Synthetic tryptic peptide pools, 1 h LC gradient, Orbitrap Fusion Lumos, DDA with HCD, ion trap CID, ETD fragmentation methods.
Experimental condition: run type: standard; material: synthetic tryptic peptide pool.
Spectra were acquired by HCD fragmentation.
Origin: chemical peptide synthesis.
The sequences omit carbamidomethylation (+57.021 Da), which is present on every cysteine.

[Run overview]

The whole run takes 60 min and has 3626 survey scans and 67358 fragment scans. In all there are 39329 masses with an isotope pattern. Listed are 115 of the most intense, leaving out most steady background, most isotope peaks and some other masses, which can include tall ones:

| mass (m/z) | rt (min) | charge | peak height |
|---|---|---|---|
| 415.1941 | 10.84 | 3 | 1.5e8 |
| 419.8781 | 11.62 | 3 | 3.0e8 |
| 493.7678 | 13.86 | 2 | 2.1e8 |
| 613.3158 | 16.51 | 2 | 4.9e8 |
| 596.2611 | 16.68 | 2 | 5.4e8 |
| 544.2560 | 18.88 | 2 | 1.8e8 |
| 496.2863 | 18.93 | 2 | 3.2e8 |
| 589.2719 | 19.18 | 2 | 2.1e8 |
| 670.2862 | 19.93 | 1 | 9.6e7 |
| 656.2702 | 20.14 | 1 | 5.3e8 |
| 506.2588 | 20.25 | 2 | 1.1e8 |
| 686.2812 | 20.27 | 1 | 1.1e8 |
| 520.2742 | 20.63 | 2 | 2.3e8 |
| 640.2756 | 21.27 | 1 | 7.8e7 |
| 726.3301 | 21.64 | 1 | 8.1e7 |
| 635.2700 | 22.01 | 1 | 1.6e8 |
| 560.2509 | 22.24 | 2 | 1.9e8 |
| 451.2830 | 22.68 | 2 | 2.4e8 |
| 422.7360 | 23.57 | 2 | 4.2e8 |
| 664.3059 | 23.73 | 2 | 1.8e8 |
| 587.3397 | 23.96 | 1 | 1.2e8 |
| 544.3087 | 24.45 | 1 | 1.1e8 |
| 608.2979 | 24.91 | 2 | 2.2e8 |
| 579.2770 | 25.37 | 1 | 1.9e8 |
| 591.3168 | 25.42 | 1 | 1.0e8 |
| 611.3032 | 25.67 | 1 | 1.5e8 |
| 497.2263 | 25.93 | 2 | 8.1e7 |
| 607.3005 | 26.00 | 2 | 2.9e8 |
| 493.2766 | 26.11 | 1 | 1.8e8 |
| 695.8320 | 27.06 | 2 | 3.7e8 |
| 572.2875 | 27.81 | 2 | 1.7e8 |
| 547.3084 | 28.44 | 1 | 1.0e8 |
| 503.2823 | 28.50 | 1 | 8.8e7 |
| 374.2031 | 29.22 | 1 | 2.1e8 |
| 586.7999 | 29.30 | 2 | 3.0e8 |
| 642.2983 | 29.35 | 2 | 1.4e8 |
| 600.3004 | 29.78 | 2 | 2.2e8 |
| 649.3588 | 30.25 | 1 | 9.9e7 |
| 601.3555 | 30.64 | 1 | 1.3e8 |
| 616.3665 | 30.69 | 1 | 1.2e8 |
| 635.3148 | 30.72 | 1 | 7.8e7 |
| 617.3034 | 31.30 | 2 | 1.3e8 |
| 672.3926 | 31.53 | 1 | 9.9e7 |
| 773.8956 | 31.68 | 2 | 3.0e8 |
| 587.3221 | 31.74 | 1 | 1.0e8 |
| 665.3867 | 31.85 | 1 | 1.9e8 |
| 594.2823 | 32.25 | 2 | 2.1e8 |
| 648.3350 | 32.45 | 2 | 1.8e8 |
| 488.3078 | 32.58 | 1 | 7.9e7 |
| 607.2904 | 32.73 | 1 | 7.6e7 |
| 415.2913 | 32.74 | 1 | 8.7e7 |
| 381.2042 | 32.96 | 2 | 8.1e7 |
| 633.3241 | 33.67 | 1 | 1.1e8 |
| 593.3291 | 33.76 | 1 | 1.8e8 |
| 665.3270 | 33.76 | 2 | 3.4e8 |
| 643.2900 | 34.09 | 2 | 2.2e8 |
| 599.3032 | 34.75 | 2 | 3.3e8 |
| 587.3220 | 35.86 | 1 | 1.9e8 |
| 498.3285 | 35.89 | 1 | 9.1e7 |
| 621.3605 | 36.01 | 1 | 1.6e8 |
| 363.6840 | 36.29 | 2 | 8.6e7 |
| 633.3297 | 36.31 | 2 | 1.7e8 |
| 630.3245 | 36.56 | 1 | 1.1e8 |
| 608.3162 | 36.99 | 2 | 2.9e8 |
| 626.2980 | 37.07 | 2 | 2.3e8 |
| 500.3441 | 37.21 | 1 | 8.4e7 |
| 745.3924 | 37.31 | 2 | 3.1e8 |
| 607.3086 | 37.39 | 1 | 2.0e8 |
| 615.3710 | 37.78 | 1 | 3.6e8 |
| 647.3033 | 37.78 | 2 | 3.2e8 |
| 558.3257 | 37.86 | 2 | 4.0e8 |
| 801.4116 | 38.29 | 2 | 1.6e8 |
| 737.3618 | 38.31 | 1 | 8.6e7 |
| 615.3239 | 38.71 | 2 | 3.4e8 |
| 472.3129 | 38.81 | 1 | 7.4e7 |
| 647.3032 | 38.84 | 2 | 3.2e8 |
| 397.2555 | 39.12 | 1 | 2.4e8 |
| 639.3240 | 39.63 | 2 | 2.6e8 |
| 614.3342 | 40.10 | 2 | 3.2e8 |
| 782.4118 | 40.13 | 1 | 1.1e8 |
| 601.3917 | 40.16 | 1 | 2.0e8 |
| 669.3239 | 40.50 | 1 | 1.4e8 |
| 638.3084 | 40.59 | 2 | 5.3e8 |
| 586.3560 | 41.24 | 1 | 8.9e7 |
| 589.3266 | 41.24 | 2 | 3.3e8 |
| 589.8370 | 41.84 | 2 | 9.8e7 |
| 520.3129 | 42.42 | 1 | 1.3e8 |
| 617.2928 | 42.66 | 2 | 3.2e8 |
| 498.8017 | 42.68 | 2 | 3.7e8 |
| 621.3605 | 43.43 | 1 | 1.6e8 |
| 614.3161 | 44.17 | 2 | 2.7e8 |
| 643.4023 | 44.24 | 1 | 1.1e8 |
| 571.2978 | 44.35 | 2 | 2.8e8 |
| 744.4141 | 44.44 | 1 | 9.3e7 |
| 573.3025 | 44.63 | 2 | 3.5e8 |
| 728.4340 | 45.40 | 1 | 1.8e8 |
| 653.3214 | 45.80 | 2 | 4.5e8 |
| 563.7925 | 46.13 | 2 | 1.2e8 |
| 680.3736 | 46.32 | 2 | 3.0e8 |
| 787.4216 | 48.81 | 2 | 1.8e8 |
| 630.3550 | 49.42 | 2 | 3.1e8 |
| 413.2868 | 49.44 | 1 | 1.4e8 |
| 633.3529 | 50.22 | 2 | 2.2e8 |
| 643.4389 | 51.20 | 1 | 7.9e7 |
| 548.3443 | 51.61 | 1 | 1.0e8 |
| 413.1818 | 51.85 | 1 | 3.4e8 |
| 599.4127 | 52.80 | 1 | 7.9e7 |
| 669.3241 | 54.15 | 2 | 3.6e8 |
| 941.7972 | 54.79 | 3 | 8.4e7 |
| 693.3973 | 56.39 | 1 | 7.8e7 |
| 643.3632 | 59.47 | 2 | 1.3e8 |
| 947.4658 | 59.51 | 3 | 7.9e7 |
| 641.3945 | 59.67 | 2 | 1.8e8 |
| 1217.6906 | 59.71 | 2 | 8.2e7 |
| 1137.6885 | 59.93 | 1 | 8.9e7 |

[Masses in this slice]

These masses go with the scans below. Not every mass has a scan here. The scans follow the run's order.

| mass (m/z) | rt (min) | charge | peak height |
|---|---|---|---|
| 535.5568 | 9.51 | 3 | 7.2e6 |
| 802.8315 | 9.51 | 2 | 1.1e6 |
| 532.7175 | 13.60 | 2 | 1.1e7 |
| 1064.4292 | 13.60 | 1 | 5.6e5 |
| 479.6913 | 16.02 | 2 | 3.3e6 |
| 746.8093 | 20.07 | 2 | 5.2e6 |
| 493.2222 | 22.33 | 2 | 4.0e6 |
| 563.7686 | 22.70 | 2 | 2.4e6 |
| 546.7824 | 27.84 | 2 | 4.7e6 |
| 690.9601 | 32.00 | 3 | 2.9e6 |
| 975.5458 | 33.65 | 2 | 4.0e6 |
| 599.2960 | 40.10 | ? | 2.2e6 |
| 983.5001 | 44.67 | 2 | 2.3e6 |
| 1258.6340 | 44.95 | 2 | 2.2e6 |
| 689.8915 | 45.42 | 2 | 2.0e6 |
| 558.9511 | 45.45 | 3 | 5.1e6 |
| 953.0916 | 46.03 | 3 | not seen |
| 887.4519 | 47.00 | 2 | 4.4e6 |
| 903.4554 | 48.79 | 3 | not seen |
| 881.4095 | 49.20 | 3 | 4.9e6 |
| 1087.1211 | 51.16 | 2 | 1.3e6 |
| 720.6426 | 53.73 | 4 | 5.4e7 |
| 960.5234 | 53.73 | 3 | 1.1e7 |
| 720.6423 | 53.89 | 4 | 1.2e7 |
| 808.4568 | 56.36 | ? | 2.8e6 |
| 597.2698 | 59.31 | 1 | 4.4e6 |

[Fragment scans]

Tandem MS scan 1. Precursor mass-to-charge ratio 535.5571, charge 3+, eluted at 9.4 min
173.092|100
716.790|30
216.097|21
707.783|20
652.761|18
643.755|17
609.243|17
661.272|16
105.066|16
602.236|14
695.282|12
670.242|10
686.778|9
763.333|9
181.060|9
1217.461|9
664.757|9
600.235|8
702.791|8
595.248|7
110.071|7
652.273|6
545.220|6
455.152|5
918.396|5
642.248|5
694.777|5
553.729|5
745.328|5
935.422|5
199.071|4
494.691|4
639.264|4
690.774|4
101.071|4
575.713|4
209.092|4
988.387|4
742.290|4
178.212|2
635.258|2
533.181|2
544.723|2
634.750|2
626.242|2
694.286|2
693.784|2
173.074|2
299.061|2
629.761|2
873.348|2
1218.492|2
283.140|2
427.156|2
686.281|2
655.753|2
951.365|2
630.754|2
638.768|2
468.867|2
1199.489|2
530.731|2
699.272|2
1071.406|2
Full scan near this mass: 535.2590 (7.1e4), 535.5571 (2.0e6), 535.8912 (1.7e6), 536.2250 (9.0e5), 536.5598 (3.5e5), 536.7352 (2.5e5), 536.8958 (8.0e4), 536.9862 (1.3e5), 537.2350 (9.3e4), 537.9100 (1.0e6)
Suggested sequence: SQDSDHPPSHDTQPG (confidence 99%)
Peak assignments:
| m/z | ion |
|---|---|
| 101.071 | immonium Q |
| 110.071 | immonium H |
| 173.092 | y2 |
| 199.071 | b2-NH3 |
| 216.097 | b2 |
| 283.140 | y3-H2O |
| 455.152 | int DSDH |
| 533.181 | b5 |
| 544.723 | b10++ |
| 602.236 | b11++ |
| 642.248 | a6 |
| 643.755 | b12-H2O++ |
| 652.761 | b12++ |
| 670.242 | b6 |
| 686.281 | y13-H2O++ |
| 686.778 | y13-NH3++ |
| 695.282 | y13++ |
| 707.783 | b13-H2O++ |
| 716.790 | b13++ |
| 918.396 | y9-NH3 |
| 935.422 | y9 |
| 1071.406 | b10-NH3 |

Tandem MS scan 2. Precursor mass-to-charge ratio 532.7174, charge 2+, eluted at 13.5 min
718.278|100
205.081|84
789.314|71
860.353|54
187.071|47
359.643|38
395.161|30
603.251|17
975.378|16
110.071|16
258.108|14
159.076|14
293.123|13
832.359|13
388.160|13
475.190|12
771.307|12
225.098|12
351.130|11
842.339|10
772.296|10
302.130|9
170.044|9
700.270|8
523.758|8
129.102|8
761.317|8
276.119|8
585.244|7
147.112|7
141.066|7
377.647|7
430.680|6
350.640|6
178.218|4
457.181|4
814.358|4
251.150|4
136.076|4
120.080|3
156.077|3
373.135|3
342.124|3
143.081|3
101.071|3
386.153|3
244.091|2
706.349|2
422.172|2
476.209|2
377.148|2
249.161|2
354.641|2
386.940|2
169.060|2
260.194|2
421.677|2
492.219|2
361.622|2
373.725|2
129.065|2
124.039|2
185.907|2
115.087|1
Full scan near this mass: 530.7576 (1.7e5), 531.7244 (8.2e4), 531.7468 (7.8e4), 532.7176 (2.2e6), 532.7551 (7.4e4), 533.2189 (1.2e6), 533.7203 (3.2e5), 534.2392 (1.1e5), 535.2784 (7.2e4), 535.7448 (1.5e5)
Suggested sequence: HSYSQDAADA (confidence 99%)
Peak assignments:
| m/z | ion |
|---|---|
| 101.071 | immonium Q |
| 110.071 | immonium H |
| 115.087 | int AA-CO |
| 136.076 | immonium Y |
| 143.081 | int AA |
| 187.071 | y2-H2O |
| 205.081 | y2 |
| 225.098 | b2 |
| 244.091 | int QD |
| 258.108 | y3-H2O |
| 276.119 | y3 |
| 293.123 | b5-H2O++ |
| 302.130 | b5++ |
| 350.640 | b6-H2O++ |
| 351.130 | b6-NH3++ |
| 359.643 | b6++ |
| 373.135 | int DAAD |
| 386.153 | b7-H2O++ |
| 388.160 | b3 |
| 395.161 | b7++ |
| 421.677 | b8-H2O++ |
| 422.172 | b8-H2O++ isotope |
| 430.680 | b8++ |
| 457.181 | b4-H2O |
| 475.190 | b4 |
| 585.244 | b5-H2O |
| 603.251 | b5 |
| 700.270 | b6-H2O |
| 718.278 | b6 |
| 761.317 | a7 |
| 771.307 | b7-H2O |
| 772.296 | b7-NH3 |
| 789.314 | b7 |
| 832.359 | a8 |
| 842.339 | b8-H2O |
| 860.353 | b8 |
| 975.378 | b9 |

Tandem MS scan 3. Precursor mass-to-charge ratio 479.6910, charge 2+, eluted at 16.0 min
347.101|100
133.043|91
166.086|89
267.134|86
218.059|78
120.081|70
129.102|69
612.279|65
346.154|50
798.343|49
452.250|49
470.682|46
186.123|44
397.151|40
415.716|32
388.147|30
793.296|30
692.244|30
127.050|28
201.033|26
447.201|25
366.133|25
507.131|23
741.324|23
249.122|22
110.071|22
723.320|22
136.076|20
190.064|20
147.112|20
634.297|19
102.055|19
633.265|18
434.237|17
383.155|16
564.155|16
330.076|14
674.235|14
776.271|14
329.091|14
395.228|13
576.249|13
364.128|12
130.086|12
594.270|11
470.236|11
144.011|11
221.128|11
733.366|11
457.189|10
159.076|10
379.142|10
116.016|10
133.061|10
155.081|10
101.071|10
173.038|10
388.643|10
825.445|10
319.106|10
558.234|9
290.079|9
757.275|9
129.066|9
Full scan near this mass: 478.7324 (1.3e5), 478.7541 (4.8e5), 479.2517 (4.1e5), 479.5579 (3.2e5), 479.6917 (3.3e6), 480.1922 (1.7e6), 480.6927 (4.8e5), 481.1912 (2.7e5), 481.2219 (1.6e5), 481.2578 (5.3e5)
Suggested sequence: CGECGKTF (confidence 99%)
Peak assignments:
| m/z | ion |
|---|---|
| 102.055 | immonium E |
| 120.081 | immonium F |
| 133.043 | a1 |
| 166.086 | y1 |
| 186.123 | int GK |
| 190.064 | a2 |
| 218.059 | b2 |
| 249.122 | y2-H2O |
| 267.134 | y2 |
| 290.079 | int EC |
| 319.106 | a3 |
| 329.091 | b3-H2O |
| 346.154 | int CGK |
| 347.101 | b3 |
| 388.147 | b7-H2O++ |
| 388.643 | b7-H2O++ isotope |
| 395.228 | y3 |
| 397.151 | b7++ |
| 434.237 | y4-H2O |
| 447.201 | int CGKT |
| 452.250 | y4 |
| 470.682 | precursor-H2O++ |
| 507.131 | b4 |
| 564.155 | b5 |
| 594.270 | y5-H2O |
| 612.279 | y5 |
| 674.235 | b6-H2O |
| 692.244 | b6 |
| 741.324 | y6 |
| 776.271 | b7-NH3 |
| 793.296 | b7 |
| 798.343 | y7 |

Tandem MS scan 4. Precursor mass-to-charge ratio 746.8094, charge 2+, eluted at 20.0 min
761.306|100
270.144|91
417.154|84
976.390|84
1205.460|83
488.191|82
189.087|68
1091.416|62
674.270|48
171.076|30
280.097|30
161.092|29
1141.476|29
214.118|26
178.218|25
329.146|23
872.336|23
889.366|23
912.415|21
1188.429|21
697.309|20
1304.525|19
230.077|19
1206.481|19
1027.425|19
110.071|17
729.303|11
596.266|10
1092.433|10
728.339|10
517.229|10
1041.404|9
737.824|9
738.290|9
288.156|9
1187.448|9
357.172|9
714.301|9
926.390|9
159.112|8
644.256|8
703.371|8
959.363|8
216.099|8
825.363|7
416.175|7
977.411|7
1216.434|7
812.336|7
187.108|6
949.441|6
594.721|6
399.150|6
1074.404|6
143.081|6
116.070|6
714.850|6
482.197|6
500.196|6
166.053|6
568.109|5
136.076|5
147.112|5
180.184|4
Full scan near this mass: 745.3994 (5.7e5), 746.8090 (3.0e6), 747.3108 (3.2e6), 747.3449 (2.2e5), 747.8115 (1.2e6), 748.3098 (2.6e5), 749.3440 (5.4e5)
Suggested sequence: TSVNDSQSWAHNM(ox) (confidence 99%)
Peak assignments:
| m/z | ion |
|---|---|
| 110.071 | immonium H |
| 159.112 | int SV-CO |
| 161.092 | a2 |
| 166.053 | y1 |
| 171.076 | b2-H2O |
| 187.108 | int SV |
| 189.087 | b2 |
| 214.118 | int VN |
| 216.099 | y2-CH4SO |
| 230.077 | int ND |
| 270.144 | b3-H2O |
| 280.097 | y2 |
| 288.156 | b3 |
| 329.146 | int VND |
| 399.150 | y3-H2O |
| 416.175 | int SVND |
| 417.154 | y3 |
| 488.191 | y4 |
| 500.196 | b5-NH3 |
| 517.229 | b5 |
| 594.721 | y10-NH3++ |
| 644.256 | y11-NH3++ |
| 674.270 | y5 |
| 697.309 | y6-CH4SO |
| 714.301 | b7-H2O |
| 738.290 | precursor-NH3++ |
| 761.306 | y6 |
| 825.363 | y7-CH4SO |
| 872.336 | y7-NH3 |
| 889.366 | y7 |
| 959.363 | y8-NH3 |
| 976.390 | y8 |
| 1027.425 | y9-CH4SO |
| 1074.404 | y9-NH3 |
| 1091.416 | y9 |
| 1092.433 | y9 isotope |
| 1141.476 | y10-CH4SO |
| 1187.448 | y10-H2O |
| 1188.429 | y10-NH3 |
| 1205.460 | y10 |
| 1206.481 | y10 isotope |
| 1304.525 | y11 |

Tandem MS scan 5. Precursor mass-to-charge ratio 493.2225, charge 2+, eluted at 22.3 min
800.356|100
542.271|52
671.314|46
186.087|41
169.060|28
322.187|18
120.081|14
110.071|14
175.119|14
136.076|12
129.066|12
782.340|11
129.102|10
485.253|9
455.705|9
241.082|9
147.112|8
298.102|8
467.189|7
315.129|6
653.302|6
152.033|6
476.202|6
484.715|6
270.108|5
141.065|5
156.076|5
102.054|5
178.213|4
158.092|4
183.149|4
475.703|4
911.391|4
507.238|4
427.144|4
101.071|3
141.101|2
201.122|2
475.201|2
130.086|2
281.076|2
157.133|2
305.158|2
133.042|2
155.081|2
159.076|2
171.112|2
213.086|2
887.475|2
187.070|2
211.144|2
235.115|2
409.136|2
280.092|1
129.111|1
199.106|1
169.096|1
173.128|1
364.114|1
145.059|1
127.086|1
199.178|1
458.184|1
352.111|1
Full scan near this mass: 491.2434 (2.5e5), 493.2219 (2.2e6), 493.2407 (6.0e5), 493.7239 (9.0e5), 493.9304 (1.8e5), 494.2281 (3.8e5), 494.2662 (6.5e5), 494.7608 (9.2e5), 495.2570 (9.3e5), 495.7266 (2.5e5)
Suggested sequence: GQEEGYFR (confidence 99%)
Peak assignments:
| m/z | ion |
|---|---|
| 101.071 | immonium Q |
| 102.054 | immonium E |
| 120.081 | immonium F |
| 129.111 | immonium R |
| 136.076 | immonium Y |
| 158.092 | a2 |
| 159.076 | int EG-CO |
| 169.060 | b2-NH3 |
| 175.119 | y1 |
| 186.087 | b2 |
| 187.070 | int EG |
| 298.102 | b3-NH3 |
| 305.158 | y2-NH3 |
| 315.129 | b3 |
| 322.187 | y2 |
| 427.144 | b4-NH3 |
| 455.705 | y7-H2O++ |
| 485.253 | y3 |
| 542.271 | y4 |
| 653.302 | y5-H2O |
| 671.314 | y5 |
| 782.340 | y6-H2O |
| 800.356 | y6 |
| 911.391 | y7-NH3 |

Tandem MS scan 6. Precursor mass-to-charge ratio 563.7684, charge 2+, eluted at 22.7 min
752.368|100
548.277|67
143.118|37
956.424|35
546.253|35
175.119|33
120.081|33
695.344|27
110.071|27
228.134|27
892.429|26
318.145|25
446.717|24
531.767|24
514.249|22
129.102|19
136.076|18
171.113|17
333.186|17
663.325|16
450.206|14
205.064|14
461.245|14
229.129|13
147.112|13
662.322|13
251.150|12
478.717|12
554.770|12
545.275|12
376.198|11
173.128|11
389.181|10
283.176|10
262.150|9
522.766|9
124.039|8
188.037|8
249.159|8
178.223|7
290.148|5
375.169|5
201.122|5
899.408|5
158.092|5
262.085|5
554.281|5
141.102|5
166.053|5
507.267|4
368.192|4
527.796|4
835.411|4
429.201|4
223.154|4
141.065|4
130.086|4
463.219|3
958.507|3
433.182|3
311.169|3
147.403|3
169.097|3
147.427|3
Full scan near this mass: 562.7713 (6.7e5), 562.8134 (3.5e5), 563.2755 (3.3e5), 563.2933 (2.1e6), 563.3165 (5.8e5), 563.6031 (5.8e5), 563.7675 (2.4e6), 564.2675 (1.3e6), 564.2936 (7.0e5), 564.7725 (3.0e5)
Suggested sequence: GLGM(ox)GFSQASR (confidence 99%)
Peak assignments:
| m/z | ion |
|---|---|
| 120.081 | immonium F |
| 143.118 | a2 |
| 158.092 | y1-NH3 |
| 171.113 | b2 |
| 175.119 | y1 |
| 205.064 | int GM(ox) |
| 228.134 | b3 |
| 262.085 | int GM(ox)G |
| 262.150 | y2 |
| 311.169 | b4-CH4SO |
| 318.145 | int LGM(ox) |
| 333.186 | y3 |
| 368.192 | b5-CH4SO |
| 375.169 | b4 |
| 446.717 | y9-CH4SO++ |
| 450.206 | y8++ |
| 461.245 | y4 |
| 478.717 | y9++ |
| 531.767 | precursor-CH4SO++ |
| 548.277 | y5 |
| 695.344 | y6 |
| 752.368 | y7 |
| 835.411 | y8-CH4SO |
| 892.429 | y9-CH4SO |
| 899.408 | y8 |
| 956.424 | y9 |

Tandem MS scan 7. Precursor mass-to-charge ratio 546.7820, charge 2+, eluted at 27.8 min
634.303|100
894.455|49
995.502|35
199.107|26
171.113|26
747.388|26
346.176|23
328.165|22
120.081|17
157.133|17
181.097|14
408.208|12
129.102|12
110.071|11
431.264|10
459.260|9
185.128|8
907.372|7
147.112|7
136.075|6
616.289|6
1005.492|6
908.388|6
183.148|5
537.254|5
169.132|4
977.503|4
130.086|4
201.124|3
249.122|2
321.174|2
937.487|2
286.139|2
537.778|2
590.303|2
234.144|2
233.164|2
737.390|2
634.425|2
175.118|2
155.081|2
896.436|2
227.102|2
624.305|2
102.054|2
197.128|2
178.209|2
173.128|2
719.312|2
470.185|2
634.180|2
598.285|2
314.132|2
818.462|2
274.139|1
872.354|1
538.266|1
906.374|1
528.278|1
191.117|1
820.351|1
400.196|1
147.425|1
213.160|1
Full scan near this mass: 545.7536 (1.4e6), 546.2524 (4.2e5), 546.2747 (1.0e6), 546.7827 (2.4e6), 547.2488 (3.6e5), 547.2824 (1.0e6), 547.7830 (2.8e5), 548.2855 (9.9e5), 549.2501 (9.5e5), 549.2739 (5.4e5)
Suggested sequence: PTFLPESSSK (confidence 99%)
Peak assignments:
| m/z | ion |
|---|---|
| 102.054 | immonium E |
| 120.081 | immonium F |
| 129.102 | y1-H2O |
| 130.086 | y1-NH3 |
| 147.112 | y1 |
| 171.113 | a2 |
| 181.097 | b2-H2O |
| 199.107 | b2 |
| 227.102 | int PE |
| 234.144 | y2 |
| 249.122 | int TF |
| 314.132 | int PES |
| 321.174 | y3 |
| 328.165 | b3-H2O |
| 346.176 | b3 |
| 408.208 | y4 |
| 431.264 | a4 |
| 459.260 | b4 |
| 537.254 | y5 |
| 537.778 | precursor-H2O++ |
| 538.266 | precursor-NH3++ |
| 616.289 | y6-H2O |
| 634.303 | y6 |
| 747.388 | y7 |
| 894.455 | y8 |
| 995.502 | y9 |

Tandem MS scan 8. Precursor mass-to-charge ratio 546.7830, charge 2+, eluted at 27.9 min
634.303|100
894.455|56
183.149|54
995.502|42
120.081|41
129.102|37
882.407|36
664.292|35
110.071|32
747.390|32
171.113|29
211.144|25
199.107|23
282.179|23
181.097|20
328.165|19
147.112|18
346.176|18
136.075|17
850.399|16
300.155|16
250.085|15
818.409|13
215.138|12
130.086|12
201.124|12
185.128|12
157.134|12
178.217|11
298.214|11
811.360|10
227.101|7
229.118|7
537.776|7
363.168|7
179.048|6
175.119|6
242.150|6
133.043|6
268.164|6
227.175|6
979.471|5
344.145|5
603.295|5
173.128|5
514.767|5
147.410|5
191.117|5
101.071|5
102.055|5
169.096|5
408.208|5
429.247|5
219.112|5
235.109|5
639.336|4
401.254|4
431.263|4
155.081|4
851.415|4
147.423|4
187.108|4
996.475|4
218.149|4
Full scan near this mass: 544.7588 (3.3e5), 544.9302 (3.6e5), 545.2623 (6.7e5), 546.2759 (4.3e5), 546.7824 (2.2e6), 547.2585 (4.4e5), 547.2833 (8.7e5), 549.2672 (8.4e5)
Same precursor as scan 7 and at about the same time. The peaks in common include that scan's b2, b3, y1, y4, y6, y7, y8 and y9.
Suggested sequence: PTFLPESSSK (confidence 99%)
Peak assignments:
| m/z | ion |
|---|---|
| 102.055 | immonium E |
| 120.081 | immonium F |
| 129.102 | y1-H2O |
| 130.086 | y1-NH3 |
| 147.112 | y1 |
| 171.113 | a2 |
| 181.097 | b2-H2O |
| 183.149 | int LP-CO |
| 199.107 | b2 |
| 211.144 | int LP |
| 227.101 | int PE |
| 328.165 | b3-H2O |
| 346.176 | b3 |
| 408.208 | y4 |
| 537.776 | precursor-H2O++ |
| 634.303 | y6 |
| 747.390 | y7 |
| 894.455 | y8 |
| 995.502 | y9 |

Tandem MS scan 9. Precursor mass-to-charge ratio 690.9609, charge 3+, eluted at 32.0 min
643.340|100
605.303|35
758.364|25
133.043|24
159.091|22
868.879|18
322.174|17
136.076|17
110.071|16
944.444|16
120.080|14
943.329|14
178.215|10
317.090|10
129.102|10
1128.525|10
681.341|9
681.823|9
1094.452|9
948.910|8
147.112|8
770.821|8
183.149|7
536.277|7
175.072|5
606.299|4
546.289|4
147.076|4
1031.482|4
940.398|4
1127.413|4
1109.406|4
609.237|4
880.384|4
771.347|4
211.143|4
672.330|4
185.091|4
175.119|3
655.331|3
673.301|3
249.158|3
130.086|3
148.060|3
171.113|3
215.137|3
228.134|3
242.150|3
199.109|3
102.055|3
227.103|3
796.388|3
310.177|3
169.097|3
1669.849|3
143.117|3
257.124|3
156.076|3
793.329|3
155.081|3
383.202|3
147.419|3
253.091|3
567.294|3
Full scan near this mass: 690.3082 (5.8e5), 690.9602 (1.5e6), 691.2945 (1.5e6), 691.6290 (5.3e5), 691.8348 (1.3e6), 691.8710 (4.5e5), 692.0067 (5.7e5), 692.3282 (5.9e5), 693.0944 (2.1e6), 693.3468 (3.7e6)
Suggested sequence: SSCPVHDCPSWDPERLE (confidence 99%)
Peak assignments:
| m/z | ion |
|---|---|
| 102.055 | immonium E |
| 110.071 | immonium H |
| 133.043 | immonium C(cam) |
| 147.076 | a2 |
| 148.060 | y1 |
| 159.091 | immonium W |
| 175.072 | b2 |
| 185.091 | int PS |
| 199.109 | int PE-CO |
| 227.103 | int PE |
| 253.091 | int HD |
| 317.090 | b3-H2O |
| 322.174 | y5++ |
| 383.202 | int PER |
| 546.289 | y4 |
| 609.237 | int PVHDC |
| 643.340 | y5 |
| 758.364 | y6 |
| 770.821 | y12++ |
| 868.879 | y14++ |
| 940.398 | y15-NH3++ |
| 943.329 | b8 |
| 944.444 | y7 |
| 948.910 | y15++ |
| 1031.482 | y8 |
| 1109.406 | b10-H2O |
| 1127.413 | b10 |
| 1128.525 | y9 |

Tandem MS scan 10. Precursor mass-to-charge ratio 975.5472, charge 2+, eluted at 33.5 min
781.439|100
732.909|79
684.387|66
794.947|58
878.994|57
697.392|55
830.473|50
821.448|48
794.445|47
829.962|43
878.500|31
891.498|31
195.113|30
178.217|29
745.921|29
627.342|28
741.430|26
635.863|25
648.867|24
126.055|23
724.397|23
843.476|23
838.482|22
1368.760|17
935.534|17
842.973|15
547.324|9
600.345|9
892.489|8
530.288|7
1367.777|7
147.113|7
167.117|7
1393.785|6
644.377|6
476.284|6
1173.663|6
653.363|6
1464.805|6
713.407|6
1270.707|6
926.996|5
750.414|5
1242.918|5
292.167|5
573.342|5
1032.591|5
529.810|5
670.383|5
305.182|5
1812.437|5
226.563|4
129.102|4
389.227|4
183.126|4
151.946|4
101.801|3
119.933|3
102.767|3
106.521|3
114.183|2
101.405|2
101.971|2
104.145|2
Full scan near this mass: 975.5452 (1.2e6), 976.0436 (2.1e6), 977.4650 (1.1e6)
Suggested sequence: PPPPPPPPPLAAPPPPGASAK (confidence 99%)
Peak assignments:
| m/z | ion |
|---|---|
| 129.102 | y1-H2O |
| 147.113 | y1 |
| 167.117 | a2 |
| 195.113 | b2 |
| 292.167 | b3 |
| 305.182 | y3 |
| 389.227 | b4 |
| 476.284 | int PPPLA |
| 529.810 | y12-H2O++ |
| 530.288 | y6 |
| 547.324 | int PPPLAA |
| 573.342 | int PPPPLA |
| 627.342 | y7 |
| 635.863 | y14++ |
| 684.387 | y15++ |
| 724.397 | y8 |
| 732.909 | y16++ |
| 781.439 | y17++ |
| 821.448 | y9 |
| 829.962 | y18++ |
| 830.473 | y18++ isotope |
| 878.500 | y19++ |
| 878.994 | y19++ isotope |
| 892.489 | y10 |
| 926.996 | y20++ |
| 1173.663 | y13 |
| 1270.707 | y14 |
| 1367.777 | y15 |
| 1464.805 | y16 |

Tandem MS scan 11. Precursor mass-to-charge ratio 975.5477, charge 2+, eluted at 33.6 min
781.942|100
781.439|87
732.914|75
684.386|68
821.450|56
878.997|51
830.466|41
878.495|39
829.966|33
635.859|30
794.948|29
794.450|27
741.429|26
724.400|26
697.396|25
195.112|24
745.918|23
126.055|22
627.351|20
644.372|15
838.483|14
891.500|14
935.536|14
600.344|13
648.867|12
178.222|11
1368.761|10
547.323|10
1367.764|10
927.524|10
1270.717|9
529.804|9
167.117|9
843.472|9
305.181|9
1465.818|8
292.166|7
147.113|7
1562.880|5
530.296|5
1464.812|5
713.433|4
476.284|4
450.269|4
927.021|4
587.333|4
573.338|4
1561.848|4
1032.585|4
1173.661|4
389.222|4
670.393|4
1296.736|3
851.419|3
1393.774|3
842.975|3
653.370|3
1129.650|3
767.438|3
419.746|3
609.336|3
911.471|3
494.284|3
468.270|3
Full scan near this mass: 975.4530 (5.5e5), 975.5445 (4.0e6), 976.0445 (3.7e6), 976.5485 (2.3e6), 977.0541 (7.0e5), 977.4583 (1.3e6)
The same precursor as scan 10 and at about the same time. Recurring here: that scan's y14++, y15, y15++, y16, y16++, y17++, y18++ and y19++.
Suggested sequence: PPPPPPPPPLAAPPPPGASAK (confidence 99%)
Peak assignments:
| m/z | ion |
|---|---|
| 147.113 | y1 |
| 167.117 | a2 |
| 195.112 | b2 |
| 292.166 | b3 |
| 305.181 | y3 |
| 389.222 | b4 |
| 450.269 | int PPLAA |
| 476.284 | int PPPLA |
| 529.804 | y12-H2O++ |
| 530.296 | y6 |
| 547.323 | int PPPLAA |
| 573.338 | int PPPPLA |
| 587.333 | y13++ |
| 609.336 | y7-H2O |
| 627.351 | y7 |
| 635.859 | y14++ |
| 684.386 | y15++ |
| 724.400 | y8 |
| 732.914 | y16++ |
| 781.439 | y17++ |
| 781.942 | y17++ isotope |
| 821.450 | y9 |
| 829.966 | y18++ |
| 830.466 | y18++ isotope |
| 878.495 | y19++ |
| 878.997 | y19++ isotope |
| 927.021 | y20++ |
| 1129.650 | b12 |
| 1173.661 | y13 |
| 1270.717 | y14 |
| 1367.764 | y15 |
| 1368.761 | y15 isotope |
| 1464.812 | y16 |
| 1465.818 | y16 isotope |

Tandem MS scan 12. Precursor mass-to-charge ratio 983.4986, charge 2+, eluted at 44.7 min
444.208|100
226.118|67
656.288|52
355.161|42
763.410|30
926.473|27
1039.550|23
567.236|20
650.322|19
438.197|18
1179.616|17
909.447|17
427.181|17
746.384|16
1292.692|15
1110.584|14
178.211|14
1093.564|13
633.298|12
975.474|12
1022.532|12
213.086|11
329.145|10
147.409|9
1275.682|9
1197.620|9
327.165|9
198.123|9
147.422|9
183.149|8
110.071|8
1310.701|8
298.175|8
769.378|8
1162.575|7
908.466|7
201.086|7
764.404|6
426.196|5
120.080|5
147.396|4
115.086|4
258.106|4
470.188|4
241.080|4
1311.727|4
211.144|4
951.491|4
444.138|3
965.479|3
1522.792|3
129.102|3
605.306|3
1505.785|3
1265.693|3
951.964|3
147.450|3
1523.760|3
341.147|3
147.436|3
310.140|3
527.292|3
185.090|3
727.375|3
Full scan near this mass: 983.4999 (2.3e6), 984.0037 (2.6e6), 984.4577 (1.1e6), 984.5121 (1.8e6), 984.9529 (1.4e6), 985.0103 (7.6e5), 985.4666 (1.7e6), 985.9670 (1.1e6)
Suggested sequence: QAEIAHLYIASLPDPQEA (confidence 99%)
Peak assignments:
| m/z | ion |
|---|---|
| 110.071 | immonium H |
| 183.149 | int LP-CO |
| 185.090 | int PD-CO |
| 198.123 | int PQ-CO |
| 201.086 | y2-H2O |
| 211.144 | int LP |
| 213.086 | int PD |
| 226.118 | int PQ |
| 258.106 | int QE |
| 298.175 | int SLP |
| 310.140 | int PDP |
| 329.145 | b3 |
| 341.147 | int DPQ |
| 355.161 | int PQE |
| 426.196 | y4-H2O |
| 427.181 | y4-NH3 |
| 438.197 | int PDPQ |
| 444.208 | y4 |
| 470.188 | int DPQE |
| 527.292 | int HLYI |
| 567.236 | int PDPQE |
| 633.298 | b6-NH3 |
| 650.322 | b6 |
| 656.288 | y6 |
| 727.375 | y13++ |
| 746.384 | b7-NH3 |
| 763.410 | b7 |
| 764.404 | b7 isotope |
| 769.378 | y7 |
| 908.466 | b8-H2O |
| 909.447 | b8-NH3 |
| 926.473 | b8 |
| 1022.532 | b9-NH3 |
| 1039.550 | b9 |
| 1093.564 | b10-NH3 |
| 1110.584 | b10 |
| 1179.616 | b11-H2O |
| 1197.620 | b11 |
| 1292.692 | b12-H2O |
| 1310.701 | b12 |
| 1505.785 | b14-NH3 |
| 1522.792 | b14 |

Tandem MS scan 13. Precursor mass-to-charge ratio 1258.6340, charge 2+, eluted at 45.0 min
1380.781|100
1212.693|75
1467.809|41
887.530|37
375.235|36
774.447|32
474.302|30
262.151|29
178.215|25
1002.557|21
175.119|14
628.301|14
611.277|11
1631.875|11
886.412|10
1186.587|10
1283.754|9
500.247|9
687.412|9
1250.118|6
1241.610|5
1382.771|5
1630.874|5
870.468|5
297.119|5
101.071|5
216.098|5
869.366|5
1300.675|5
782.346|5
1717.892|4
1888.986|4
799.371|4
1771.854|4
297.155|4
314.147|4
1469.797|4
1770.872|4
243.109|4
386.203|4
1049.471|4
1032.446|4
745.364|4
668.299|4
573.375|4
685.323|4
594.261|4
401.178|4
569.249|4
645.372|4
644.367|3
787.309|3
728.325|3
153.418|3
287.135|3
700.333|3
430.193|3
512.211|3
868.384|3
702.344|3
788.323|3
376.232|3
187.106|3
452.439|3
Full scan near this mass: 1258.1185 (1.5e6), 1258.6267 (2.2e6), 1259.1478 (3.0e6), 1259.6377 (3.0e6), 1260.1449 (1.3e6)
Suggested sequence: VSQANQGNSYSPAPLDLSNVVLSR (confidence 90%)
Peak assignments:
| m/z | ion |
|---|---|
| 101.071 | immonium Q |
| 175.119 | y1 |
| 187.106 | b2 |
| 216.098 | int SQ |
| 243.109 | int NQ |
| 262.151 | y2 |
| 287.135 | int SQA |
| 297.155 | b3-H2O |
| 314.147 | int QAN |
| 375.235 | y3 |
| 376.232 | y3 isotope |
| 386.203 | b4 |
| 401.178 | int SQAN |
| 430.193 | int DLSN |
| 474.302 | y4 |
| 500.247 | b5 |
| 573.375 | y5 |
| 611.277 | b6-NH3 |
| 628.301 | b6 |
| 668.299 | b7-NH3 |
| 685.323 | b7 |
| 687.412 | y6 |
| 774.447 | y7 |
| 782.346 | b8-NH3 |
| 799.371 | b8 |
| 868.384 | b9-H2O |
| 869.366 | b9-NH3 |
| 886.412 | b9 |
| 887.530 | y8 |
| 1002.557 | y9 |
| 1032.446 | b10-NH3 |
| 1049.471 | b10 |
| 1212.693 | y11 |
| 1250.118 | precursor-NH3++ |
| 1380.781 | y13 |
| 1467.809 | y14 |
| 1630.874 | y15 |
| 1717.892 | y16 |
| 1888.986 | y18 |

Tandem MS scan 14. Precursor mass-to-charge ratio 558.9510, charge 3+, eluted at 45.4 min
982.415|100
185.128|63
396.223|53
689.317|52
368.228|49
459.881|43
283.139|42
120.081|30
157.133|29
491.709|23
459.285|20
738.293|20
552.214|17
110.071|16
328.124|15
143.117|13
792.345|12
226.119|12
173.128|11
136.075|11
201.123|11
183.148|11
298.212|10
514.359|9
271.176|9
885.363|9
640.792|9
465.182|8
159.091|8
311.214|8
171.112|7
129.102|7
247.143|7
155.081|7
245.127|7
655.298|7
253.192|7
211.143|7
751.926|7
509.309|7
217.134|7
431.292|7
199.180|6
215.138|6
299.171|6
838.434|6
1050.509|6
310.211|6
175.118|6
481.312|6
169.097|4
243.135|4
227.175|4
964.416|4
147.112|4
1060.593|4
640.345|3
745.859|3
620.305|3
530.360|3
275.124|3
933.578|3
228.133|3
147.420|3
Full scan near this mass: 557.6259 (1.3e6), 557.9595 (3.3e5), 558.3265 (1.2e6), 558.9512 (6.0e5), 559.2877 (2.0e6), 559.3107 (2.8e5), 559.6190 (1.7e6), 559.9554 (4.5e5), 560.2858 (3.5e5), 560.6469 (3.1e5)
Suggested sequence: LALPGAGIPFWSHHGD (confidence 99%)
Peak assignments:
| m/z | ion |
|---|---|
| 110.071 | immonium H |
| 120.081 | immonium F |
| 143.117 | int GI-CO |
| 155.081 | int PG |
| 157.133 | a2 |
| 159.091 | immonium W |
| 171.112 | int GI |
| 183.148 | int LP-CO |
| 185.128 | b2 |
| 211.143 | int LP |
| 217.134 | int PF-CO |
| 226.119 | int PGA |
| 245.127 | int PF |
| 275.124 | int HH |
| 283.139 | int PGAG |
| 298.212 | b3 |
| 299.171 | int GAGI |
| 328.124 | y3 |
| 396.223 | int PGAGI |
| 459.881 | y13+++ |
| 465.182 | y4 |
| 491.709 | y8++ |
| 552.214 | y5 |
| 640.792 | y12++ |
| 655.298 | int PFWSH |
| 689.317 | y13++ |
| 738.293 | y6 |
| 745.859 | y14++ |
| 792.345 | int PFWSHH |
| 885.363 | y7 |
| 982.415 | y8 |

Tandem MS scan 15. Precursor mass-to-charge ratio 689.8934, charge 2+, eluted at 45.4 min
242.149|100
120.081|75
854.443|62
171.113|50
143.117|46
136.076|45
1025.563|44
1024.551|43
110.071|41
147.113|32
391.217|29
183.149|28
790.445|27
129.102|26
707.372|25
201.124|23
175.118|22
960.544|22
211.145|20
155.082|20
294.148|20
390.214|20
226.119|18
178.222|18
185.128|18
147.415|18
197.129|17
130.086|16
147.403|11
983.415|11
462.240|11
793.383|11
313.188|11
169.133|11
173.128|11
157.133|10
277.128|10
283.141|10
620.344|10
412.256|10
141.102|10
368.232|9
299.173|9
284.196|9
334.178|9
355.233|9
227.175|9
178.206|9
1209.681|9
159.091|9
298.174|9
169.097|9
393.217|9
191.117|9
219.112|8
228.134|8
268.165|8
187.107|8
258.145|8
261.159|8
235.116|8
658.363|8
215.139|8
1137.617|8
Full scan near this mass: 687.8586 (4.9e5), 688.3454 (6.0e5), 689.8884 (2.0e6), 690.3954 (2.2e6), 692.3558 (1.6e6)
Suggested sequence: AVALGIFSGGIVM(ox)K (confidence 99%)
Peak assignments:
| m/z | ion |
|---|---|
| 120.081 | immonium F |
| 129.102 | y1-H2O |
| 130.086 | y1-NH3 |
| 143.117 | a2 |
| 147.113 | y1 |
| 157.133 | int AL-CO |
| 171.113 | b2 |
| 185.128 | int AL |
| 228.134 | int GGI |
| 242.149 | b3 |
| 261.159 | int IF |
| 284.196 | int VAL |
| 294.148 | y2 |
| 355.233 | b4 |
| 393.217 | y3 |
| 412.256 | b5 |
| 620.344 | y6 |
| 707.372 | y7 |
| 790.445 | y8-CH4SO |
| 854.443 | y8 |
| 960.544 | y10-CH4SO |
| 1024.551 | y10 |
| 1025.563 | y10 isotope |

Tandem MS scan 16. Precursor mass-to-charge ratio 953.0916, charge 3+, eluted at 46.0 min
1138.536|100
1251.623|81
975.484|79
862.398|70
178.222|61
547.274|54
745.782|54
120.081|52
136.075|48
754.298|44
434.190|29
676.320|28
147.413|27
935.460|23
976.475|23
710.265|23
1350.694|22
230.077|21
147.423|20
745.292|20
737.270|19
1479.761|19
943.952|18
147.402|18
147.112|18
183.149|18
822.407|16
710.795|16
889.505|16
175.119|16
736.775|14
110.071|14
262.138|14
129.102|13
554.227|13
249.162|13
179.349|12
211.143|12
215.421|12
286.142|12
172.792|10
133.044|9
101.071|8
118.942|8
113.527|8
Suggested sequence: DNSSNGRM(ox)DNNSQAVLYIWELGDDK (confidence 99%)
Peak assignments:
| m/z | ion |
|---|---|
| 101.071 | immonium Q |
| 129.102 | y1-H2O |
| 136.075 | immonium Y |
| 147.112 | y1 |
| 230.077 | b2 |
| 262.138 | y2 |
| 286.142 | int LGD |
| 434.190 | y4 |
| 547.274 | y5 |
| 676.320 | y6 |
| 710.265 | b13-NH3++ |
| 745.292 | b14-H2O++ |
| 745.782 | b14-NH3++ |
| 754.298 | b14++ |
| 862.398 | y7 |
| 975.484 | y8 |
| 976.475 | y8 isotope |
| 1138.536 | y9 |
| 1251.623 | y10 |
| 1350.694 | y11 |

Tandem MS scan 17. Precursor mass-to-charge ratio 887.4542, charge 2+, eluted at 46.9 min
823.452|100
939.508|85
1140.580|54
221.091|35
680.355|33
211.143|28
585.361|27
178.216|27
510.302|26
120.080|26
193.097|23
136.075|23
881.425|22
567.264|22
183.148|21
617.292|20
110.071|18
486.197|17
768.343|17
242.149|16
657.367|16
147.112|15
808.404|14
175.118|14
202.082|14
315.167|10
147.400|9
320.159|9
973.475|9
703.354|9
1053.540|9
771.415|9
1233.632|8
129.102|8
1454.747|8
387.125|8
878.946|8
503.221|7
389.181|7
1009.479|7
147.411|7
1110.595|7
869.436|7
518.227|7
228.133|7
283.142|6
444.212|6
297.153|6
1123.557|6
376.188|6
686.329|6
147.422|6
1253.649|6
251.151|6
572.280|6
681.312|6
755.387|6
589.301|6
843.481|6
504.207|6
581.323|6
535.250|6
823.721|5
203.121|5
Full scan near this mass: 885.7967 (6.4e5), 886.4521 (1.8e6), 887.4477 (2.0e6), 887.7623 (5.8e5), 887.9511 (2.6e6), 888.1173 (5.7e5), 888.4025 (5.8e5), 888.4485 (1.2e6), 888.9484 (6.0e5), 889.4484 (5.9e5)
Suggested sequence: GYVSNISNPANFHIQL (confidence 90%)
Peak assignments:
| m/z | ion |
|---|---|
| 110.071 | immonium H |
| 120.080 | immonium F |
| 136.075 | immonium Y |
| 193.097 | a2 |
| 202.082 | int SN |
| 221.091 | b2 |
| 228.133 | int NI |
| 242.149 | y2-H2O |
| 251.151 | int HI |
| 283.142 | int NPA |
| 297.153 | int SNI-H2O |
| 315.167 | int SNI |
| 320.159 | b3 |
| 389.181 | b4-H2O |
| 503.221 | b5-H2O |
| 504.207 | b5-NH3 |
| 510.302 | y4 |
| 567.264 | int PANFH |
| 617.292 | b6-NH3 |
| 657.367 | y5 |
| 680.355 | int PANFHI |
| 703.354 | b7-H2O |
| 771.415 | y6 |
| 878.946 | precursor-NH3++ |
| 939.508 | y8 |
| 1053.540 | y9 |
| 1123.557 | y10-NH3 |
| 1140.580 | y10 |
| 1253.649 | y11 |
| 1454.747 | y13 |

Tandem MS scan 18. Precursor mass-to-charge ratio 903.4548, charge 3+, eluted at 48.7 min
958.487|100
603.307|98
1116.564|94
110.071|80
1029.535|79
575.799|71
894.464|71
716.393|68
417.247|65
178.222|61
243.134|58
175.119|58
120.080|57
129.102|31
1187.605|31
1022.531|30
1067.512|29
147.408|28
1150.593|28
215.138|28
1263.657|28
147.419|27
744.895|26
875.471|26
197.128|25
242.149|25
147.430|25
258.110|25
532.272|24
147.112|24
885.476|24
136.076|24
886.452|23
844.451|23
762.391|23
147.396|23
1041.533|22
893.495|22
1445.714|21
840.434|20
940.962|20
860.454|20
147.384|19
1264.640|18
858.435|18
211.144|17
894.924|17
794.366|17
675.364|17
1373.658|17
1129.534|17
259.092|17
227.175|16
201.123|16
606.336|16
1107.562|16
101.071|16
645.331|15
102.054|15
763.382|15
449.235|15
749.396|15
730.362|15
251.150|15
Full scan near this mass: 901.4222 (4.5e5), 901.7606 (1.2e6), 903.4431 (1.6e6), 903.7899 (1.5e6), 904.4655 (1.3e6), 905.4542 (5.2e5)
Suggested sequence: VQHLQSSLQELEEASANQIADLER (confidence 99%)
Peak assignments:
| m/z | ion |
|---|---|
| 101.071 | immonium Q |
| 102.054 | immonium E |
| 110.071 | immonium H |
| 175.119 | y1 |
| 201.123 | int SL |
| 215.138 | int EL-CO |
| 242.149 | int LQ |
| 243.134 | int EL |
| 251.150 | int HL |
| 258.110 | int QE |
| 259.092 | int EE |
| 417.247 | y3 |
| 532.272 | y4 |
| 575.799 | b10++ |
| 603.307 | y5 |
| 606.336 | b5 |
| 675.364 | b6-H2O |
| 716.393 | y6 |
| 762.391 | b7-H2O |
| 763.382 | b7-NH3 |
| 840.434 | b15++ |
| 844.451 | y7 |
| 875.471 | b8-H2O |
| 893.495 | b8 |
| 958.487 | y8 |
| 1029.535 | y9 |
| 1116.564 | y10 |
| 1150.593 | b10 |
| 1187.605 | y11 |
| 1263.657 | b11 |
| 1264.640 | b11 isotope |
| 1445.714 | y13 |

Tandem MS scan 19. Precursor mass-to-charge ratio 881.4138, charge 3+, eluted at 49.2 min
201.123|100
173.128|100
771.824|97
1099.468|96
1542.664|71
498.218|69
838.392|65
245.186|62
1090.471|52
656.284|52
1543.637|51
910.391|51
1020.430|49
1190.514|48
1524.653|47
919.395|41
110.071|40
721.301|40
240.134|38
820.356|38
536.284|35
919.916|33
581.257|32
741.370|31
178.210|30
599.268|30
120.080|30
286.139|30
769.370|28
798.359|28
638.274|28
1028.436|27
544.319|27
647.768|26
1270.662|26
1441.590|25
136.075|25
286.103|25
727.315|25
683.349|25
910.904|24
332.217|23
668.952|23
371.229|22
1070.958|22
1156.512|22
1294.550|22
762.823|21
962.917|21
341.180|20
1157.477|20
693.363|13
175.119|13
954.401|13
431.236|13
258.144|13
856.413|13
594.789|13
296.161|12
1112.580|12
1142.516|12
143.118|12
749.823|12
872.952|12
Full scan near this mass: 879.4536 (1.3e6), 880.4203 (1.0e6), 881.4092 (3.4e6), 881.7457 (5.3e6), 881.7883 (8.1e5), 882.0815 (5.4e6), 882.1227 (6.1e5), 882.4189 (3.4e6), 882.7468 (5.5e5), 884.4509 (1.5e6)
Suggested sequence: LGDIHFDDDEHFTPPTSDTGISLL (confidence 99%)
Peak assignments:
| m/z | ion |
|---|---|
| 110.071 | immonium H |
| 120.080 | immonium F |
| 143.118 | a2 |
| 173.128 | int IS-CO |
| 201.123 | int IS |
| 245.186 | y2 |
| 258.144 | a3 |
| 286.139 | b3 |
| 296.161 | int TPP |
| 332.217 | y3 |
| 371.229 | int GISL |
| 498.218 | int PPTSD |
| 536.284 | b5 |
| 599.268 | int PPTSDT |
| 647.768 | b11++ |
| 683.349 | b6 |
| 721.301 | b12++ |
| 762.823 | b13-H2O++ |
| 771.824 | b13++ |
| 820.356 | b14++ |
| 856.413 | y16-H2O++ |
| 910.391 | b16-H2O++ |
| 910.904 | b16-H2O++ isotope |
| 919.395 | b16++ |
| 962.917 | b17++ |
| 1020.430 | b18++ |
| 1028.436 | b9 |
| 1070.958 | b19++ |
| 1090.471 | b20-H2O++ |
| 1099.468 | b20++ |
| 1157.477 | b10 |
| 1190.514 | b22-H2O++ |
| 1294.550 | b11 |
| 1441.590 | b12 |
| 1524.653 | b13-H2O |
| 1542.664 | b13 |

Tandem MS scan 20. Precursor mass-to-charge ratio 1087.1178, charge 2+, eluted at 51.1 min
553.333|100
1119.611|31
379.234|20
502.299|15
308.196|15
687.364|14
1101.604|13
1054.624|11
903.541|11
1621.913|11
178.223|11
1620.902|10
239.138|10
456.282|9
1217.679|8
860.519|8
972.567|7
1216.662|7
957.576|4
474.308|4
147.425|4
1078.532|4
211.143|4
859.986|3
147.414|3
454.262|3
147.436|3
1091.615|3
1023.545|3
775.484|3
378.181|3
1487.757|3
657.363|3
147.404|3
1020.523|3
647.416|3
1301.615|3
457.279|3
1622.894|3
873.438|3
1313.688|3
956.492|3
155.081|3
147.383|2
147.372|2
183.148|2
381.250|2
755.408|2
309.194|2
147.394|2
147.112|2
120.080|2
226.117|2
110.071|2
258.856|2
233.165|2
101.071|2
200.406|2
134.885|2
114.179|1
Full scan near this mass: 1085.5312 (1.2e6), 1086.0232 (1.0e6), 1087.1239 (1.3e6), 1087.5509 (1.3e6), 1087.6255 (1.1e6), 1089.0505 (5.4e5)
Suggested sequence: ILIHGLQGASEPPPPLPPLAGV (confidence 90%)
Peak assignments:
| m/z | ion |
|---|---|
| 101.071 | immonium Q |
| 110.071 | immonium H |
| 183.148 | int PL-CO |
| 211.143 | int PL |
| 308.196 | int PPL |
| 309.194 | int PPL isotope |
| 379.234 | int PPLA |
| 456.282 | y5 |
| 457.279 | y5 isotope |
| 502.299 | int PPPPL |
| 553.333 | y6 |
| 647.416 | b6 |
| 657.363 | b13++ |
| 775.484 | b7 |
| 860.519 | y9 |
| 903.541 | b9 |
| 957.576 | y10 |
| 972.567 | b10-H2O |
| 1054.624 | y11 |
| 1091.615 | a11 |
| 1101.604 | b11-H2O |
| 1119.611 | b11 |
| 1216.662 | b12 |
| 1217.679 | b12 isotope |
| 1620.902 | b16 |
| 1621.913 | b16 isotope |
| 1622.894 | y17-NH3 |

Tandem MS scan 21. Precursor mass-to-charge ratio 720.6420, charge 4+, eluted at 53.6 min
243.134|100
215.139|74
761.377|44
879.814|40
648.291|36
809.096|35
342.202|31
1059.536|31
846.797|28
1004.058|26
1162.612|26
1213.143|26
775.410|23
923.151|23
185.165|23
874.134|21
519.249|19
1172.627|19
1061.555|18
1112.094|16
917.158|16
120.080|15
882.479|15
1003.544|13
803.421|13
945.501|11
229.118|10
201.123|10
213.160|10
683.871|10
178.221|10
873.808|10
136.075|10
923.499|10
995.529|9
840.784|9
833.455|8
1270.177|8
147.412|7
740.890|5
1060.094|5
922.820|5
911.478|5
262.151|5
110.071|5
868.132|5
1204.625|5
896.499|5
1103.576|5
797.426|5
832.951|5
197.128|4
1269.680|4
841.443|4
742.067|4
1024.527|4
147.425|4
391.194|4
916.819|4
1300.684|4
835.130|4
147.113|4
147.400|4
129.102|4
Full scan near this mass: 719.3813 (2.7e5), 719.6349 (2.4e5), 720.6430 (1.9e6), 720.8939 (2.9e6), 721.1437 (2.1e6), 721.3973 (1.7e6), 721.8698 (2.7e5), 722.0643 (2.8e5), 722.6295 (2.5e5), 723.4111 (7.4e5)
Suggested sequence: IEVLTTTDSQKLLHQLNALLEQESR (confidence 99%)
Peak assignments:
| m/z | ion |
|---|---|
| 110.071 | immonium H |
| 185.165 | int VL-CO |
| 201.123 | int EV-CO |
| 213.160 | int VL |
| 215.139 | a2 |
| 229.118 | int EV |
| 243.134 | b2 |
| 262.151 | y2 |
| 342.202 | b3 |
| 391.194 | y3 |
| 519.249 | y4 |
| 648.291 | y5 |
| 761.377 | y6 |
| 775.410 | y20+++ |
| 809.096 | y21+++ |
| 846.797 | y22+++ |
| 879.814 | y23+++ |
| 896.499 | y15++ |
| 922.820 | y24+++ |
| 945.501 | y8 |
| 995.529 | y17-NH3++ |
| 1003.544 | b18++ |
| 1004.058 | y17++ |
| 1059.536 | y9 |
| 1060.094 | b19++ |
| 1061.555 | y18++ |
| 1103.576 | y19-NH3++ |
| 1112.094 | y19++ |
| 1162.612 | y20++ |
| 1172.627 | y10 |
| 1204.625 | y21-NH3++ |
| 1213.143 | y21++ |
| 1269.680 | y22++ |
| 1270.177 | y22++ isotope |
| 1300.684 | y11 |

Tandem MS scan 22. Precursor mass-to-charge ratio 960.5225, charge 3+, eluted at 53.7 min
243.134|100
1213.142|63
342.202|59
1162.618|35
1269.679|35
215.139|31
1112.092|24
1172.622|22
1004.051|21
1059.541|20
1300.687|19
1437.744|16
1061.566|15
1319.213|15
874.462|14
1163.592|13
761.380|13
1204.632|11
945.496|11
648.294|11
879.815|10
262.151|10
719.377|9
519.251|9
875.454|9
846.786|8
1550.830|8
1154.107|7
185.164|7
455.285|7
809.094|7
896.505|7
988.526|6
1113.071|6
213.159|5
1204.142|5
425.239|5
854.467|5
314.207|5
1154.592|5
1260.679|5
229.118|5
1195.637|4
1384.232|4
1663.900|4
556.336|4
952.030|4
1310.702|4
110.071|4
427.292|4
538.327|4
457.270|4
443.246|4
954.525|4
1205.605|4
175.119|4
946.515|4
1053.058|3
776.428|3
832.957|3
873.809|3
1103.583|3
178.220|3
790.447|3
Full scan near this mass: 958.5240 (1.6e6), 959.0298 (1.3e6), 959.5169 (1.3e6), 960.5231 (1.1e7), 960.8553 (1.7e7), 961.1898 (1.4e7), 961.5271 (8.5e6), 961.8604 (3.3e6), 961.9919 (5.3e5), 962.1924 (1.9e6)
Same neutral mass as scan 21, in a different charge state and at about the same time. The peaks in common include that scan's y17++, y18++, y19++, y20++, y21++, y22++, y22+++ and y23+++.
Suggested sequence: IEVLTTTDSQKLLHQLNALLEQESR (confidence 99%)
Peak assignments:
| m/z | ion |
|---|---|
| 110.071 | immonium H |
| 175.119 | y1 |
| 185.164 | int VL-CO |
| 213.159 | int VL |
| 215.139 | a2 |
| 229.118 | int EV |
| 243.134 | b2 |
| 262.151 | y2 |
| 314.207 | a3 |
| 342.202 | b3 |
| 427.292 | a4 |
| 443.246 | int EVLT |
| 455.285 | b4 |
| 457.270 | int SQKL |
| 519.251 | y4 |
| 538.327 | b5-H2O |
| 556.336 | b5 |
| 648.294 | y5 |
| 719.377 | y12++ |
| 761.380 | y6 |
| 846.786 | y22+++ |
| 854.467 | b15++ |
| 874.462 | y7 |
| 875.454 | y7 isotope |
| 879.815 | y23+++ |
| 896.505 | y15++ |
| 945.496 | y8 |
| 946.515 | y8 isotope |
| 952.030 | y16-NH3++ |
| 954.525 | precursor-H2O+++ |
| 1004.051 | y17++ |
| 1053.058 | y18-NH3++ |
| 1059.541 | y9 |
| 1061.566 | y18++ |
| 1103.583 | y19-NH3++ |
| 1112.092 | y19++ |
| 1154.107 | y20-NH3++ |
| 1154.592 | y20-NH3++ isotope |
| 1162.618 | y20++ |
| 1172.622 | y10 |
| 1204.142 | y21-H2O++ |
| 1204.632 | y21-NH3++ |
| 1213.142 | y21++ |
| 1260.679 | y22-H2O++ |
| 1269.679 | y22++ |
| 1300.687 | y11 |
| 1310.702 | y23-NH3++ |
| 1319.213 | y23++ |
| 1437.744 | y12 |
| 1550.830 | y13 |
| 1663.900 | y14 |

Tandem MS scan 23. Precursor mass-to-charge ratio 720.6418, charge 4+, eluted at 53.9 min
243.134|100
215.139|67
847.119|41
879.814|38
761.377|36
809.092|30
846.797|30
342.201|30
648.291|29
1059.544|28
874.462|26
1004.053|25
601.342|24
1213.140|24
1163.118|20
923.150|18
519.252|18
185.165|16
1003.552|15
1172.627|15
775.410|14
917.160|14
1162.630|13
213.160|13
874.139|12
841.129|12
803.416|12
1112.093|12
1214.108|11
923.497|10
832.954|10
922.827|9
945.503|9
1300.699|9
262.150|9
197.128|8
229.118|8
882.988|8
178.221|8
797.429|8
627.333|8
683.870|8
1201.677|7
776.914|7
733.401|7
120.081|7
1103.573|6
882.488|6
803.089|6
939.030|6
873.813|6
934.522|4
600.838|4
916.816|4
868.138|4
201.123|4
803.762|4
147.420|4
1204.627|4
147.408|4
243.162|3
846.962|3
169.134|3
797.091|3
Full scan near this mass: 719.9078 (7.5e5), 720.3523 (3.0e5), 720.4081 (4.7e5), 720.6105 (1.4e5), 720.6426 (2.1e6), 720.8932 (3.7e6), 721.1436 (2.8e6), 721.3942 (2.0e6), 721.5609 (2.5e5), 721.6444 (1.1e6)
The same precursor as scan 21 and at about the same time. The peaks in common include that scan's y19++, y20++, y20+++, y21++, y21+++, y22+++, y23+++ and y24+++.
Suggested sequence: IEVLTTTDSQKLLHQLNALLEQESR (confidence 99%)
Peak assignments:
| m/z | ion |
|---|---|
| 185.165 | int VL-CO |
| 201.123 | int EV-CO |
| 213.160 | int VL |
| 215.139 | a2 |
| 229.118 | int EV |
| 243.134 | b2 |
| 262.150 | y2 |
| 342.201 | b3 |
| 519.252 | y4 |
| 648.291 | y5 |
| 761.377 | y6 |
| 775.410 | y20+++ |
| 809.092 | y21+++ |
| 846.797 | y22+++ |
| 847.119 | y22+++ isotope |
| 874.462 | y7 |
| 879.814 | y23+++ |
| 922.827 | y24+++ |
| 923.150 | y24+++ isotope |
| 923.497 | y24+++ 2nd isotope |
| 945.503 | y8 |
| 1003.552 | b18++ |
| 1004.053 | y17++ |
| 1059.544 | y9 |
| 1103.573 | y19-NH3++ |
| 1112.093 | y19++ |
| 1162.630 | y20++ |
| 1163.118 | y20++ isotope |
| 1172.627 | y10 |
| 1204.627 | y21-NH3++ |
| 1213.140 | y21++ |
| 1300.699 | y11 |

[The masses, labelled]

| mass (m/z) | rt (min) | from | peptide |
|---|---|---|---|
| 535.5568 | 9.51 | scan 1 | SQDSDHPPSHDTQPG |
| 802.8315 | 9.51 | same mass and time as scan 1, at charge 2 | SQDSDHPPSHDTQPG |
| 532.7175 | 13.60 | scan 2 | HSYSQDAADA |
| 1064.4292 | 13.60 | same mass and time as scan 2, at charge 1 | HSYSQDAADA |
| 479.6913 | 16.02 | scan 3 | CGECGKTF |
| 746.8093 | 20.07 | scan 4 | TSVNDSQSWAHNM(ox) |
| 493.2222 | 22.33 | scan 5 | GQEEGYFR |
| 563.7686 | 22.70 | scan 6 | GLGM(ox)GFSQASR |
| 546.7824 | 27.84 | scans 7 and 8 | PTFLPESSSK |
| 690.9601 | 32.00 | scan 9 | SSCPVHDCPSWDPERLE |
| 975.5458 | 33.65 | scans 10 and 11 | PPPPPPPPPLAAPPPPGASAK |
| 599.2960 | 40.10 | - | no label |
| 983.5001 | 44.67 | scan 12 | QAEIAHLYIASLPDPQEA |
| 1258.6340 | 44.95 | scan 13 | VSQANQGNSYSPAPLDLSNVVLSR |
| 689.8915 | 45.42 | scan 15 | AVALGIFSGGIVM(ox)K |
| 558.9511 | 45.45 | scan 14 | LALPGAGIPFWSHHGD |
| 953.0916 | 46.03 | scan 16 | DNSSNGRM(ox)DNNSQAVLYIWELGDDK |
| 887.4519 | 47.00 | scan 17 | GYVSNISNPANFHIQL |
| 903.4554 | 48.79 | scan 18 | VQHLQSSLQELEEASANQIADLER |
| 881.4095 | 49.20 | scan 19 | LGDIHFDDDEHFTPPTSDTGISLL |
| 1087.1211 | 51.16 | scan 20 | ILIHGLQGASEPPPPLPPLAGV |
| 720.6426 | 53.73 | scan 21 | IEVLTTTDSQKLLHQLNALLEQESR |
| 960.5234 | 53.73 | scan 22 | IEVLTTTDSQKLLHQLNALLEQESR |
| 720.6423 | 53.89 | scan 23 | IEVLTTTDSQKLLHQLNALLEQESR |
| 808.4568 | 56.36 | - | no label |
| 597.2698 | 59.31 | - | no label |